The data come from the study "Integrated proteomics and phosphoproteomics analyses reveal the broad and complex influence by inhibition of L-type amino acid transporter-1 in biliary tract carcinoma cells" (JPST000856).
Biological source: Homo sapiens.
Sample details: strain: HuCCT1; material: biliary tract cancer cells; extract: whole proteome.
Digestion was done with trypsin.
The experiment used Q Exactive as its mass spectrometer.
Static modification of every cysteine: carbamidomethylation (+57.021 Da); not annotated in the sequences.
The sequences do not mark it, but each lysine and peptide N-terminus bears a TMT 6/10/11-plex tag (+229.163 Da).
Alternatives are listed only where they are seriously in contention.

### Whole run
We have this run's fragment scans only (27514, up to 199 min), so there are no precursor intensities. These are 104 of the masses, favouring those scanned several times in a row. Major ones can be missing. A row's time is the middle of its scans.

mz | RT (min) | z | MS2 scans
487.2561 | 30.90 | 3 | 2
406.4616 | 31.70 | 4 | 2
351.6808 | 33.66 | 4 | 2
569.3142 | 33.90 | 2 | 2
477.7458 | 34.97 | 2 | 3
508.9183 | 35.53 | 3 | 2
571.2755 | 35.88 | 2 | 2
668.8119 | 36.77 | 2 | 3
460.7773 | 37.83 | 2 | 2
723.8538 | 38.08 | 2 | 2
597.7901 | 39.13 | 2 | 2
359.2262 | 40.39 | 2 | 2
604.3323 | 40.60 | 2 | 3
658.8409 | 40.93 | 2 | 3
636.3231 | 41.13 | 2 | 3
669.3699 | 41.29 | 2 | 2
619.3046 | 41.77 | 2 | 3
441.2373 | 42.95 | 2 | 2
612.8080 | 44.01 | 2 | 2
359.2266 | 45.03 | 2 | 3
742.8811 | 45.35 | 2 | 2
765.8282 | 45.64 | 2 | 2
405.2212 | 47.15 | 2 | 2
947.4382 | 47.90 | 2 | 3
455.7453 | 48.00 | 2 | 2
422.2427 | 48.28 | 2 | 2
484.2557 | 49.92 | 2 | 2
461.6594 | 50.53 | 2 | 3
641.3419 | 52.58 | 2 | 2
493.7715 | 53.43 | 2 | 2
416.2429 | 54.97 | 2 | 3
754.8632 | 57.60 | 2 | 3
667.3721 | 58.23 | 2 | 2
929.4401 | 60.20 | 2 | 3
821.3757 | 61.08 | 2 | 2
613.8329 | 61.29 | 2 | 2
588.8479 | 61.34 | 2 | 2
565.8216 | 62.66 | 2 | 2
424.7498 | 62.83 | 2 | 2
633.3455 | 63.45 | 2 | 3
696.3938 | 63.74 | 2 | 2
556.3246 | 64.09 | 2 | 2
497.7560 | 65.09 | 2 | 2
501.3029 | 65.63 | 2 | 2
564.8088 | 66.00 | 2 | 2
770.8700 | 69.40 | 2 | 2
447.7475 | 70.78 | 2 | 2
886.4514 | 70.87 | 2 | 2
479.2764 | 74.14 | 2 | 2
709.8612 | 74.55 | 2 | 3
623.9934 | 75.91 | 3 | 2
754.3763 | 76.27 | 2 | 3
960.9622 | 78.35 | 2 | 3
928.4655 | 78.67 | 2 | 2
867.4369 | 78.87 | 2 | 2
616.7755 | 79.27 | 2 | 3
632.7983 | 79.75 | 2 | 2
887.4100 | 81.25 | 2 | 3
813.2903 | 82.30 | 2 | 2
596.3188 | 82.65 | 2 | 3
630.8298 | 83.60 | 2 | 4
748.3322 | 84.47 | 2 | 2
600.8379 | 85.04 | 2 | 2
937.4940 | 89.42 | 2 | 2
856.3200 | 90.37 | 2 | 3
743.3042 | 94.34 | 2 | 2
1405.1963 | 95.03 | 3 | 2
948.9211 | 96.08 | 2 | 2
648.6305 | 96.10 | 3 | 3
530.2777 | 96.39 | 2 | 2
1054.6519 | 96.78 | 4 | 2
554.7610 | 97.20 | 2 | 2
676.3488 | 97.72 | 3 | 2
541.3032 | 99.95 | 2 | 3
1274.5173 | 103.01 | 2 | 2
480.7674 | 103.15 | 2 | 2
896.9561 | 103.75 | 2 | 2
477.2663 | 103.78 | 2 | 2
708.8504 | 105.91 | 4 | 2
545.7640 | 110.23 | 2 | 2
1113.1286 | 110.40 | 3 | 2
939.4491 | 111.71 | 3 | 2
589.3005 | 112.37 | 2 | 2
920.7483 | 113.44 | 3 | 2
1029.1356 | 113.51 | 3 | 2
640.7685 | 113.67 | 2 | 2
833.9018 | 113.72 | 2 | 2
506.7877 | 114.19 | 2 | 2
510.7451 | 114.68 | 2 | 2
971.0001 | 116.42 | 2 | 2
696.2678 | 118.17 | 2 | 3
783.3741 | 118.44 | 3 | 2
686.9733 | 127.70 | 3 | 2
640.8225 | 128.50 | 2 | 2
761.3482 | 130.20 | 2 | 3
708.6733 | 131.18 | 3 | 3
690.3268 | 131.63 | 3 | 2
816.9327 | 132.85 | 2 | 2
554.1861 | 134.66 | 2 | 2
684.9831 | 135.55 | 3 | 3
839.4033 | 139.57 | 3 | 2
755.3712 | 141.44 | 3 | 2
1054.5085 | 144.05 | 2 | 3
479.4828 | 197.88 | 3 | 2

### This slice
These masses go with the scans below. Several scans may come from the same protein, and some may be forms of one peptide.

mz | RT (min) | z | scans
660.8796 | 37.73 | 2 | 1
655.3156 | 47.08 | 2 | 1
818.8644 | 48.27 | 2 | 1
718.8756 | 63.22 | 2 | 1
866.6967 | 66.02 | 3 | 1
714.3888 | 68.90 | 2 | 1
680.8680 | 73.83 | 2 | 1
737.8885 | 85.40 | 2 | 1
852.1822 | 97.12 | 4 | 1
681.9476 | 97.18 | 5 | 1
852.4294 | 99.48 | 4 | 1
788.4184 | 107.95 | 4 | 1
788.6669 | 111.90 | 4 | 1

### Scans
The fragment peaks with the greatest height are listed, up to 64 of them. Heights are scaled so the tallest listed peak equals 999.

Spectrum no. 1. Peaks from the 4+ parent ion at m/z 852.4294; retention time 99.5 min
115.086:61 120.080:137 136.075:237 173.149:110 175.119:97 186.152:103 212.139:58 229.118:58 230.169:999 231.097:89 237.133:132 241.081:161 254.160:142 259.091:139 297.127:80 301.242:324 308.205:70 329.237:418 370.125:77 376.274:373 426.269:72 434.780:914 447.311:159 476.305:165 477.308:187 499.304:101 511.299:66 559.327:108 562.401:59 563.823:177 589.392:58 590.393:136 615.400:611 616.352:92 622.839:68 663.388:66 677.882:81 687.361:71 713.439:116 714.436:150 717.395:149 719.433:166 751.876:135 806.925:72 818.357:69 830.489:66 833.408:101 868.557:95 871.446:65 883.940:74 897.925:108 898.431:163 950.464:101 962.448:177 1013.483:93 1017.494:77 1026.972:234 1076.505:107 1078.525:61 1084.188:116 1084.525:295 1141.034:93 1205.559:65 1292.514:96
Peak identities:
m/z 376.27: y1
m/z 447.31: y2
m/z 615.40: y4
m/z 308.21: y4++
m/z 868.56: y6
m/z 434.78: y6++
m/z 499.30: y7++
m/z 563.82: y8++
m/z 677.88: y10++
m/z 806.93: y12++
m/z 871.45: y13++
m/z 1017.49: y15++
m/z 329.24: b1
m/z 559.33: b3
m/z 616.35: b4
m/z 717.40: b5
m/z 830.49: b6
m/z 622.84: b9++
m/z 687.36: b10++
m/z 751.88: b11++
m/z 833.41: b12++
m/z 897.93: b13++
m/z 962.45: b14++
m/z 1026.97: b15++
m/z 1076.51: b16++
m/z 1141.03: b17++
m/z 1205.56: b18++
m/z 426.27: y6-NH3++
m/z 301.24: a1
m/z 229.12: internal EV
m/z 231.10: internal TE
m/z 241.08: internal EE-H2O
m/z 254.16: internal PR
m/z 259.09: internal EE
m/z 136.08: Imm-Y
m/z 230.17: whole tag
m/z 898.43: b13++ isotope
Match: VTEGTIREEQ[Deamidated]EYEEEVEEEPRPAAK
Reliability: very high, 98%
Also possible: -

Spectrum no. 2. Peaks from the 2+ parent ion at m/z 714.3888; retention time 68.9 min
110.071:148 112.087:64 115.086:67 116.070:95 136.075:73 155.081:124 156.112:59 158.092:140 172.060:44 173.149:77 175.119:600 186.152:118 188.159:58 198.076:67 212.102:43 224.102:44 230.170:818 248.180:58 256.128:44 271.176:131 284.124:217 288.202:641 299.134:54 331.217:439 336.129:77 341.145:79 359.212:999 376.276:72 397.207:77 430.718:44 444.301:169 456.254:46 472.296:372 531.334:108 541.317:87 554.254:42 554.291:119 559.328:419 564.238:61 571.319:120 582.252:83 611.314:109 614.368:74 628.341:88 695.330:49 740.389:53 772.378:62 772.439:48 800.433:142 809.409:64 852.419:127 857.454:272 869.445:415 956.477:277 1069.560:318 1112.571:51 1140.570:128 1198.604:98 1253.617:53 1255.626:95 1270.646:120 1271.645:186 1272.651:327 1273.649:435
Peak identities:
m/z 175.12: y1
m/z 288.20: y2
m/z 571.32: y5
m/z 628.34: y6
m/z 869.45: y9
m/z 956.48: y10
m/z 1069.56: y11
m/z 359.21: b1
m/z 472.30: b2
m/z 559.33: b3
m/z 800.43: b6
m/z 857.45: b7
m/z 1140.57: b10
m/z 158.09: y1-NH3
m/z 271.18: y2-NH3
m/z 456.25: y4-H2O
m/z 554.29: y5-NH3
m/z 611.31: y6-NH3
m/z 852.42: y9-NH3
m/z 541.32: b3-H2O
m/z 331.22: a1
m/z 444.30: a2
m/z 531.33: a3
m/z 772.44: a6
m/z 1112.57: a10
m/z 155.08: internal PG
m/z 212.10: internal GPG
m/z 284.12: internal PGE
m/z 299.13: internal PGSG
m/z 341.15: internal GPGE
m/z 397.21: internal PGEI
m/z 112.09: Imm-R-NH3
m/z 230.17: whole tag
Match: EISPGSGPGEIR
Reliability: very high, 99%
Also possible: -

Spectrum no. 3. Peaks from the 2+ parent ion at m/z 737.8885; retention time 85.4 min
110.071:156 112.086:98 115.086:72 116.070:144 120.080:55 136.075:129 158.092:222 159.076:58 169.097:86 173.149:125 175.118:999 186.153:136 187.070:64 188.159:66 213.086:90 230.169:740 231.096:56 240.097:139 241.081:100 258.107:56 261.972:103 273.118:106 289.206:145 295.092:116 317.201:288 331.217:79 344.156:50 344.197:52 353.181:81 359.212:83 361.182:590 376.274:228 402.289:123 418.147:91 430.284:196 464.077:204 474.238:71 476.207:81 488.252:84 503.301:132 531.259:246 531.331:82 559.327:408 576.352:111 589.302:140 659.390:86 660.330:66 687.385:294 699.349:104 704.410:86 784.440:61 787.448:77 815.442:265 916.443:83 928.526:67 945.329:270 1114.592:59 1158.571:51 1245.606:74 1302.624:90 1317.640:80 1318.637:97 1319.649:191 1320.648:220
Peak identities:
m/z 175.12: y1
m/z 361.18: y3
m/z 476.21: y4
m/z 660.33: y6
m/z 916.44: y8
m/z 1158.57: y10
m/z 317.20: b1
m/z 430.28: b2
m/z 559.33: b3
m/z 687.39: b4
m/z 815.44: b5
m/z 928.53: b6
m/z 1114.59: b8
m/z 158.09: y1-NH3
m/z 273.12: y2-NH3
m/z 344.16: y3-NH3
m/z 289.21: a1
m/z 402.29: a2
m/z 531.33: a3
m/z 659.39: a4
m/z 787.45: a5
m/z 159.08: internal AD-CO
m/z 187.07: internal AD
m/z 240.10: internal EQ-H2O
m/z 258.11: internal EQ
m/z 112.09: Imm-R-NH3
m/z 230.17: whole tag
Match: SLEQQLADADR
Reliability: very high, 99%
Also possible: -

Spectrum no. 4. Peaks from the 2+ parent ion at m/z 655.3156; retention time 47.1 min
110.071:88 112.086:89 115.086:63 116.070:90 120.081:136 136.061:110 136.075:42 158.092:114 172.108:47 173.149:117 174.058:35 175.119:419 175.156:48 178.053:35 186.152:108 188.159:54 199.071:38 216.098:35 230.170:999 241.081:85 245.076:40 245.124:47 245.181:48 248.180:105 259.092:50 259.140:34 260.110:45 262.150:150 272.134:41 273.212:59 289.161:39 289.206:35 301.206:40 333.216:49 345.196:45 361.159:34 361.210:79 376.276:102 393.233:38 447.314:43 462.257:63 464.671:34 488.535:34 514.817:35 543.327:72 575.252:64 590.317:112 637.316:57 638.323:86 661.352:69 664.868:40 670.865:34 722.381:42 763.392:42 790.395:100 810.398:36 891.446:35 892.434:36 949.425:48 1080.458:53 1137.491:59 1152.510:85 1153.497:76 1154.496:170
Peak identities:
m/z 175.12: y1
m/z 262.15: y2
m/z 949.43: y8
m/z 361.21: b1
m/z 462.26: b2
m/z 590.32: b3
m/z 661.35: b4
m/z 790.40: b5
m/z 158.09: y1-NH3
m/z 245.12: y2-NH3
m/z 333.22: a1
m/z 112.09: Imm-R-NH3
m/z 230.17: whole tag
Match: MTQAEEESR
Reliability: very high, 99%
Also possible: -

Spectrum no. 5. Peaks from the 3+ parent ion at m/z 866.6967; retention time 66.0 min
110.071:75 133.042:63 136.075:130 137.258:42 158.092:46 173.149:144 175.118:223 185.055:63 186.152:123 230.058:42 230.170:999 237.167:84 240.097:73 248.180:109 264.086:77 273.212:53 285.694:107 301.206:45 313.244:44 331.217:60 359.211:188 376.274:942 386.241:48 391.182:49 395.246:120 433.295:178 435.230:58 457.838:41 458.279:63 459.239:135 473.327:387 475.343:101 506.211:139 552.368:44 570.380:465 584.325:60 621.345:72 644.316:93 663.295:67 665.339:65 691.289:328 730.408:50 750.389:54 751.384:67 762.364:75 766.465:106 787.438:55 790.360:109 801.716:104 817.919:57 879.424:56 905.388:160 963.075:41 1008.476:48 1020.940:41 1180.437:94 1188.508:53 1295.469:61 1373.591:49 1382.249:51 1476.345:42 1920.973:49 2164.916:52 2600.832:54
Peak identities:
m/z 376.27: y1
m/z 473.33: y2
m/z 237.17: y2++
m/z 570.38: y3
m/z 285.69: y3++
m/z 730.41: y4
m/z 787.44: y5
m/z 691.29: b4
m/z 790.36: b5
m/z 905.39: b6
m/z 1180.44: b8
m/z 1295.47: b9
m/z 552.37: y3-H2O
m/z 663.30: a4
m/z 762.36: a5
m/z 133.04: Imm-C(cam)
m/z 230.17: whole tag
Match: CDGQ[Deamidated]VDCDN[Deamidated]GSDEQGCPPK
Reliability: low, 40%
Also possible: another sequence or form (low, 60%)

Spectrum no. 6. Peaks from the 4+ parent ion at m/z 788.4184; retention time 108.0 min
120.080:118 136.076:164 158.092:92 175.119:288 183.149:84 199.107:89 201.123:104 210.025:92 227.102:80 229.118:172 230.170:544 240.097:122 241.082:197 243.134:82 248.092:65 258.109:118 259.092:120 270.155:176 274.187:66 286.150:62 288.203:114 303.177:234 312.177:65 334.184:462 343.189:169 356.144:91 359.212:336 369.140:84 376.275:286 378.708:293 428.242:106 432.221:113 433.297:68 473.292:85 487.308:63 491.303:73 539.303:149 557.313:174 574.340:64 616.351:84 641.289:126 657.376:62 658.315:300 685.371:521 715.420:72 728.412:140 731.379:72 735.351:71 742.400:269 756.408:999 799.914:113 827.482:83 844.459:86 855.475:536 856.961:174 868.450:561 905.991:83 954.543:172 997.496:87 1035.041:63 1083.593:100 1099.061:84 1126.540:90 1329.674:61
Peak identities:
m/z 175.12: y1
m/z 303.18: y2
m/z 432.22: y3
m/z 658.32: y5
m/z 868.45: y7
m/z 997.50: y8
m/z 1126.54: y9
m/z 742.40: y10++
m/z 799.91: y11++
m/z 905.99: y13++
m/z 1099.06: y16++
m/z 359.21: b1
m/z 557.31: b3
m/z 685.37: b4
m/z 756.41: b5
m/z 855.48: b6
m/z 954.54: b7
m/z 1083.59: b8
m/z 158.09: y1-NH3
m/z 286.15: y2-NH3
m/z 641.29: y5-NH3
m/z 539.30: b3-H2O
m/z 657.38: a4
m/z 728.41: a5
m/z 827.48: a6
m/z 199.11: internal PT
m/z 201.12: internal VE-CO
m/z 227.10: internal EP
m/z 229.12: internal VE
m/z 240.10: internal EQ-H2O
m/z 241.08: internal EE-H2O
m/z 258.11: internal EQ
m/z 259.09: internal EE
m/z 356.14: internal EEP
m/z 473.29: internal DK
m/z 487.31: internal KE
m/z 616.35: internal KEE
m/z 715.42: internal LDKE
m/z 731.38: internal DKEE
m/z 230.17: whole tag
Match: EPTQAVVEEQVLDKEEPLPEEQR
Reliability: very high, 99%
Also possible: -

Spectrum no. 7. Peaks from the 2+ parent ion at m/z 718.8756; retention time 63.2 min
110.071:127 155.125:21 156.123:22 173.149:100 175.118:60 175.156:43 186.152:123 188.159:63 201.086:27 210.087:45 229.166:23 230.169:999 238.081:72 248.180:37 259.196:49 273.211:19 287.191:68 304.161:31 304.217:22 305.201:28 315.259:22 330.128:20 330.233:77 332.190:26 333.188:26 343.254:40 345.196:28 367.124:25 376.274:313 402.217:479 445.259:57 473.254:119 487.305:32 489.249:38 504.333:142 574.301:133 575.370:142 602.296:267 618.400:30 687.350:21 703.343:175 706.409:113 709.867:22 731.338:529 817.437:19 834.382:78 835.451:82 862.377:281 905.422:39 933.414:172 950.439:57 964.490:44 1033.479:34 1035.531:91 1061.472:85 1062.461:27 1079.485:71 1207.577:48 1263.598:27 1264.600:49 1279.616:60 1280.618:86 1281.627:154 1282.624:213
Peak identities:
m/z 376.27: y1
m/z 504.33: y2
m/z 575.37: y3
m/z 706.41: y4
m/z 835.45: y5
m/z 964.49: y6
m/z 1035.53: y7
m/z 287.19: b1
m/z 402.22: b2
m/z 473.25: b3
m/z 602.30: b4
m/z 731.34: b5
m/z 862.38: b6
m/z 933.41: b7
m/z 1061.47: b8
m/z 487.31: y2-NH3
m/z 345.20: y4-NH3++
m/z 817.44: y5-H2O
m/z 259.20: a1
m/z 445.26: a3
m/z 574.30: a4
m/z 703.34: a5
m/z 834.38: a6
m/z 905.42: a7
m/z 1033.48: a8
m/z 709.87: precursor-H2O++
m/z 201.09: internal AE
m/z 330.13: internal AEE
m/z 230.17: whole tag
Match: GDAEEMAQK
Reliability: very high, 99%
Also possible: -

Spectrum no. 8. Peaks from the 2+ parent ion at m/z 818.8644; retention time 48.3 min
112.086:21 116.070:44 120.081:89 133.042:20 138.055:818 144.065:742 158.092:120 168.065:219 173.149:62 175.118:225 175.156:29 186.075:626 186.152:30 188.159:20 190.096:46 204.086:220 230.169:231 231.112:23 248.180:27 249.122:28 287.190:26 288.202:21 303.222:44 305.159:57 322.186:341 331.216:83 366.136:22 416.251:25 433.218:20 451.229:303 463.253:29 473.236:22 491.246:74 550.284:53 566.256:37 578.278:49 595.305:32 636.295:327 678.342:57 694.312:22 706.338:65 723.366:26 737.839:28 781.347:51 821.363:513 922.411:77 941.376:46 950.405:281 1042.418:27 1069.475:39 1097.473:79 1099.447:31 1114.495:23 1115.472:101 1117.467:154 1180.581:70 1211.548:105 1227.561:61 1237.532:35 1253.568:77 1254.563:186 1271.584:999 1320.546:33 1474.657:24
Peak identities:
m/z 175.12: y1
m/z 322.19: y2
m/z 451.23: y3
m/z 566.26: y4
m/z 694.31: y5
m/z 781.35: y6
m/z 941.38: y7
m/z 331.22: b1
m/z 491.25: b2
m/z 578.28: b3
m/z 706.34: b4
m/z 821.36: b5
m/z 950.41: b6
m/z 1097.47: b7
m/z 158.09: y1-NH3
m/z 305.16: y2-NH3
m/z 433.22: y3-H2O
m/z 473.24: b2-H2O
m/z 303.22: a1
m/z 463.25: a2
m/z 550.28: a3
m/z 678.34: a4
m/z 922.41: a6
m/z 1069.48: a7
m/z 138.06: oxonium HexNAc fragment
m/z 144.07: oxonium HexNAc fragment
m/z 168.07: oxonium HexNAc-2H2O
m/z 186.08: oxonium HexNAc-H2O
m/z 204.09: oxonium HexNAc
m/z 366.14: oxonium HexHexNAc
m/z 636.30: Y0++
m/z 737.84: Y1++
m/z 1271.58: Y0
m/z 1474.66: Y1
m/z 112.09: Imm-R-NH3
m/z 120.08: Imm-F
m/z 133.04: Imm-C(cam)
m/z 230.17: whole tag
Match: TCSQDEFR with O-linked sugar of composition HexNAc1Hex1 (+365.132 Da) (unlocalised)
Reliability: high, 90%
Also possible: -

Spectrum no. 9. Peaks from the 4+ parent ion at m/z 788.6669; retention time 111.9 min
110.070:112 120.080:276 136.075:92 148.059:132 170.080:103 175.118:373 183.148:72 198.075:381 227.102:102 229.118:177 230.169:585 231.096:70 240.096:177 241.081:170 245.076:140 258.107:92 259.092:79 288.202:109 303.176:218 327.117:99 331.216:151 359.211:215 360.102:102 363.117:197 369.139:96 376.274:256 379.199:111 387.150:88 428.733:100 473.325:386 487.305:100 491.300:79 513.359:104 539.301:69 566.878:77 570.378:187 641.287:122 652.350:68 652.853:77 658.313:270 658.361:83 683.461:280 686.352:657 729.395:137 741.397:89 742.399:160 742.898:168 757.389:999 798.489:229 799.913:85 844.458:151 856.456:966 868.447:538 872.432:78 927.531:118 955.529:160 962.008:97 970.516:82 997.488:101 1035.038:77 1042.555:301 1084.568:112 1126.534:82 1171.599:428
Compared with scan 6, the neutral mass is about 0.99 Da heavier. Shared peaks include scan 6's y1, y2, y5, y7, y8, y9, y10++ and y11++. Moved by the same mass: that scan's b4 to 686.35, b5 to 757.39, b6 to 856.46, b7 to 955.53, b8 to 1084.57.
Peak identities:
m/z 175.12: y1
m/z 303.18: y2
m/z 658.31: y5
m/z 868.45: y7
m/z 997.49: y8
m/z 1126.53: y9
m/z 742.40: y10++
m/z 799.91: y11++
m/z 359.21: b1
m/z 686.35: b4
m/z 757.39: b5
m/z 856.46: b6
m/z 955.53: b7
m/z 1084.57: b8
m/z 641.29: y5-NH3
m/z 539.30: b3-H2O
m/z 331.22: a1
m/z 658.36: a4
m/z 729.40: a5
m/z 927.53: a7
m/z 227.10: internal EP
m/z 229.12: internal VE
m/z 231.10: internal TQ[Deamidated]
m/z 240.10: internal EQ-H2O
m/z 241.08: internal EE-H2O
m/z 258.11: internal EQ
m/z 259.09: internal EE
m/z 369.14: internal EEQ-H2O
m/z 387.15: internal EEQ
m/z 487.31: internal KE
m/z 230.17: whole tag
m/z 742.90: y10++ isotope
Match: EPTQ[Deamidated]AVVEEQVLDKEEPLPEEQR
Reliability: very high, 99%
Also possible: -

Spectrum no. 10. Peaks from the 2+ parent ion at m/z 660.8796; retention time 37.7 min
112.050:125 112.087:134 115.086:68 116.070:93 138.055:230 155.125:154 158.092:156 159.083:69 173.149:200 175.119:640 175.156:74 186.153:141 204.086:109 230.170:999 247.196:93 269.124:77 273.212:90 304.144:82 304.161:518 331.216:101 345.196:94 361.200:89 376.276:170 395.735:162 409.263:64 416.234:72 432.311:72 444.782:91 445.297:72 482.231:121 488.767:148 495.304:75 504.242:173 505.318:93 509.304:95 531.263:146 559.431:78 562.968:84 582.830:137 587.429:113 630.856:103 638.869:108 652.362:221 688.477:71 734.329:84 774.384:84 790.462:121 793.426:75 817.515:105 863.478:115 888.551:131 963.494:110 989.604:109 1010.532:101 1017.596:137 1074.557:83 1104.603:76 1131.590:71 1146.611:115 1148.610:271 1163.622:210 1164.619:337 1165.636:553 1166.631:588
Peak identities:
m/z 175.12: y1
m/z 304.16: y2
m/z 504.24: y4
m/z 734.33: y6
m/z 587.43: b1
m/z 688.48: b2
m/z 817.52: b3
m/z 888.55: b4
m/z 444.78: b4++
m/z 1017.60: b5
m/z 509.30: b5++
m/z 158.09: y1-NH3
m/z 559.43: a1
m/z 989.60: a5
m/z 652.36: precursor-NH3++
m/z 112.09: Imm-R-NH3
m/z 230.17: whole tag
Match: KTEAEER
Reliability: very high, 98%
Also possible: -

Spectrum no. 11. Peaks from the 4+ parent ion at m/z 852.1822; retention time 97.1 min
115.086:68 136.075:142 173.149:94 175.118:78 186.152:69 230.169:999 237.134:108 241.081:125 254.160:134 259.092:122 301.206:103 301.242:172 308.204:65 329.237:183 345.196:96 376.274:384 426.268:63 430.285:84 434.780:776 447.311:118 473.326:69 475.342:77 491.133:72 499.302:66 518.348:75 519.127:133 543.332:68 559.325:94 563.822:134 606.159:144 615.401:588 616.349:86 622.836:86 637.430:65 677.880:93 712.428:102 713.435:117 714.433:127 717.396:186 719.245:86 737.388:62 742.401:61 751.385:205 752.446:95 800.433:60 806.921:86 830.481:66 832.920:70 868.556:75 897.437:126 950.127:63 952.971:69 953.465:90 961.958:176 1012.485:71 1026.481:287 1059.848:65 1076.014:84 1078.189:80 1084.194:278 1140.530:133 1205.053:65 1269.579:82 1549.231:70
Against scan 1, the neutral mass is about 0.99 Da lighter. Shared peaks include that scan's y4, y4++, y6, y6++, y7++, y8++, y10++ and y12++. Moved by the same mass, divided by the ion's charge: that scan's b11++ to 751.39, b12++ to 832.92, b13++ to 897.44, b14++ to 961.96, b15++ to 1026.48.
Peak identities:
m/z 376.27: y1
m/z 447.31: y2
m/z 518.35: y3
m/z 615.40: y4
m/z 308.20: y4++
m/z 868.56: y6
m/z 434.78: y6++
m/z 499.30: y7++
m/z 563.82: y8++
m/z 677.88: y10++
m/z 742.40: y11++
m/z 806.92: y12++
m/z 952.97: y14++
m/z 329.24: b1
m/z 430.29: b2
m/z 559.33: b3
m/z 616.35: b4
m/z 717.40: b5
m/z 830.48: b6
m/z 622.84: b9++
m/z 751.39: b11++
m/z 832.92: b12++
m/z 897.44: b13++
m/z 961.96: b14++
m/z 1026.48: b15++
m/z 1076.01: b16++
m/z 1140.53: b17++
m/z 1205.05: b18++
m/z 1269.58: b19++
m/z 426.27: y6-NH3++
m/z 301.24: a1
m/z 241.08: internal EE-H2O
m/z 254.16: internal PR
m/z 259.09: internal EE
m/z 136.08: Imm-Y
m/z 230.17: whole tag
m/z 953.47: y14++ isotope
Match: VTEGTIREEQEYEEEVEEEPRPAAK
Reliability: very high, 99%
Also possible: -

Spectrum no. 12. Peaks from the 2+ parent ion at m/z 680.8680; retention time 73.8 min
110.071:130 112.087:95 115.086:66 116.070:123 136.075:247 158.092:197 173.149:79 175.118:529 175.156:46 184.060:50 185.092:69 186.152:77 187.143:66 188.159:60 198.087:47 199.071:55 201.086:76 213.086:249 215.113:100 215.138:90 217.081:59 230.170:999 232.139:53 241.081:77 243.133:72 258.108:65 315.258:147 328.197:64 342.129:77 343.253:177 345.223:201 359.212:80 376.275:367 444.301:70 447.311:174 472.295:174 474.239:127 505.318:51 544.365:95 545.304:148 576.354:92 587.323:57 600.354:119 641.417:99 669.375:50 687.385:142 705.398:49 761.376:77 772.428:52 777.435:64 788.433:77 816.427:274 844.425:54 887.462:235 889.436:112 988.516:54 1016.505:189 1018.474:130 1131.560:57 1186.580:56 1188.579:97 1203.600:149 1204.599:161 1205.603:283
Peak identities:
m/z 175.12: y1
m/z 232.14: y2
m/z 345.22: y3
m/z 545.30: y5
m/z 761.38: y7
m/z 889.44: y8
m/z 1018.47: y9
m/z 343.25: b1
m/z 472.30: b2
m/z 600.35: b3
m/z 687.39: b4
m/z 816.43: b5
m/z 887.46: b6
m/z 1016.51: b7
m/z 158.09: y1-NH3
m/z 215.11: y2-NH3
m/z 328.20: y3-NH3
m/z 669.38: b4-H2O
m/z 315.26: a1
m/z 444.30: a2
m/z 788.43: a5
m/z 988.52: a7
m/z 112.09: Imm-R-NH3
m/z 230.17: whole tag
Match: LEQSEAQ[Deamidated]LGR
Reliability: very high, 99%
Also possible: -

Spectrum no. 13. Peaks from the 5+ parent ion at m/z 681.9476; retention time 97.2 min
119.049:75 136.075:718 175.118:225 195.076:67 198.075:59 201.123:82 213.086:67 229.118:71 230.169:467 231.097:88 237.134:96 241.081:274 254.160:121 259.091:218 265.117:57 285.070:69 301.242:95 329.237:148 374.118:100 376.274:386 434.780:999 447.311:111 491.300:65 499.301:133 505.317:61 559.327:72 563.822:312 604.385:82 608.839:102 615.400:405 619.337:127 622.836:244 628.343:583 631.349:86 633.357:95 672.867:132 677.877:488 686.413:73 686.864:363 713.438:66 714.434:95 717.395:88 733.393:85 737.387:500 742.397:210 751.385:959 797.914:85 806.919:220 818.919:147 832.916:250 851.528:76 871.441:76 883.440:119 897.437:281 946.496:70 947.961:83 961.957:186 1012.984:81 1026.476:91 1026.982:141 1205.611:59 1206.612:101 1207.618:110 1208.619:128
Same neutral mass as scan 11, at another charge and at about the same time. Recurring here: scan 11's y2, y4, y6++, y7++, y8++, y10++, y11++ and y12++.
Peak identities:
m/z 376.27: y1
m/z 447.31: y2
m/z 615.40: y4
m/z 434.78: y6++
m/z 499.30: y7++
m/z 563.82: y8++
m/z 628.34: y9++
m/z 677.88: y10++
m/z 742.40: y11++
m/z 806.92: y12++
m/z 871.44: y13++
m/z 329.24: b1
m/z 559.33: b3
m/z 717.40: b5
m/z 622.84: b9++
m/z 686.86: b10++
m/z 751.39: b11++
m/z 832.92: b12++
m/z 897.44: b13++
m/z 961.96: b14++
m/z 1026.48: b15++
m/z 851.53: y6-NH3
m/z 619.34: y9-H2O++
m/z 733.39: y11-H2O++
m/z 797.91: y12-H2O++
m/z 301.24: a1
m/z 201.12: internal EV-CO
m/z 213.09: internal TE-H2O
m/z 229.12: internal EV
m/z 231.10: internal TE
m/z 241.08: internal EE-H2O
m/z 254.16: internal PR
m/z 259.09: internal EE
m/z 136.08: Imm-Y
m/z 230.17: whole tag
m/z 1026.98: b15++ isotope
Match: VTEGTIREEQEYEEEVEEEPRPAAK
Reliability: very high, 99%
Also possible: -

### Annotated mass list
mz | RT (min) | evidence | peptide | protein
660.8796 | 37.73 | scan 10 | KTEAEER | PDCD11
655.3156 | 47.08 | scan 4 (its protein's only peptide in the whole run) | MTQAEEESR | ELL2 (rests on one peptide)
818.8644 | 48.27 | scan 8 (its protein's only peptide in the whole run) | TCSQDEFR with O-linked sugar of composition HexNAc1Hex1 (+365.132 Da); the site is not settled | LDLR (rests on one peptide)
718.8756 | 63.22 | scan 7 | GDAEEMAQK | EPB41L2
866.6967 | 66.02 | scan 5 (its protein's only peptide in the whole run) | CDGQ[Deamidated]VDCDN[Deamidated]GSDEQGCPPK (only a guess) | LDLR, if the peptide is right (rests on one peptide)
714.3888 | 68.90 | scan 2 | EISPGSGPGEIR | EPB41L2
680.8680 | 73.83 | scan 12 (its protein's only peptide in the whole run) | LEQSEAQ[Deamidated]LGR | COPS5 (rests on one peptide)
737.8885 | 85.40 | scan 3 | SLEQQLADADR | UACA
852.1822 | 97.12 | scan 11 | VTEGTIREEQEYEEEVEEEPRPAAK | EPB41L2
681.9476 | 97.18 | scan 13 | VTEGTIREEQEYEEEVEEEPRPAAK | EPB41L2
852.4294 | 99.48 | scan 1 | VTEGTIREEQ[Deamidated]EYEEEVEEEPRPAAK | EPB41L2
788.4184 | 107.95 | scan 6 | EPTQAVVEEQVLDKEEPLPEEQR | EPB41L2
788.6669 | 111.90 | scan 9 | EPTQ[Deamidated]AVVEEQVLDKEEPLPEEQR | EPB41L2

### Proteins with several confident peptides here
- Scans 1, 2, 6, 7, 9, 11 and 13: 4 peptides of Band 4.1-like protein 2 (EPB41L2, O43491). These scans cover residues 101-123, 127-135, 713-724 and 762-786 of its 1005 residues.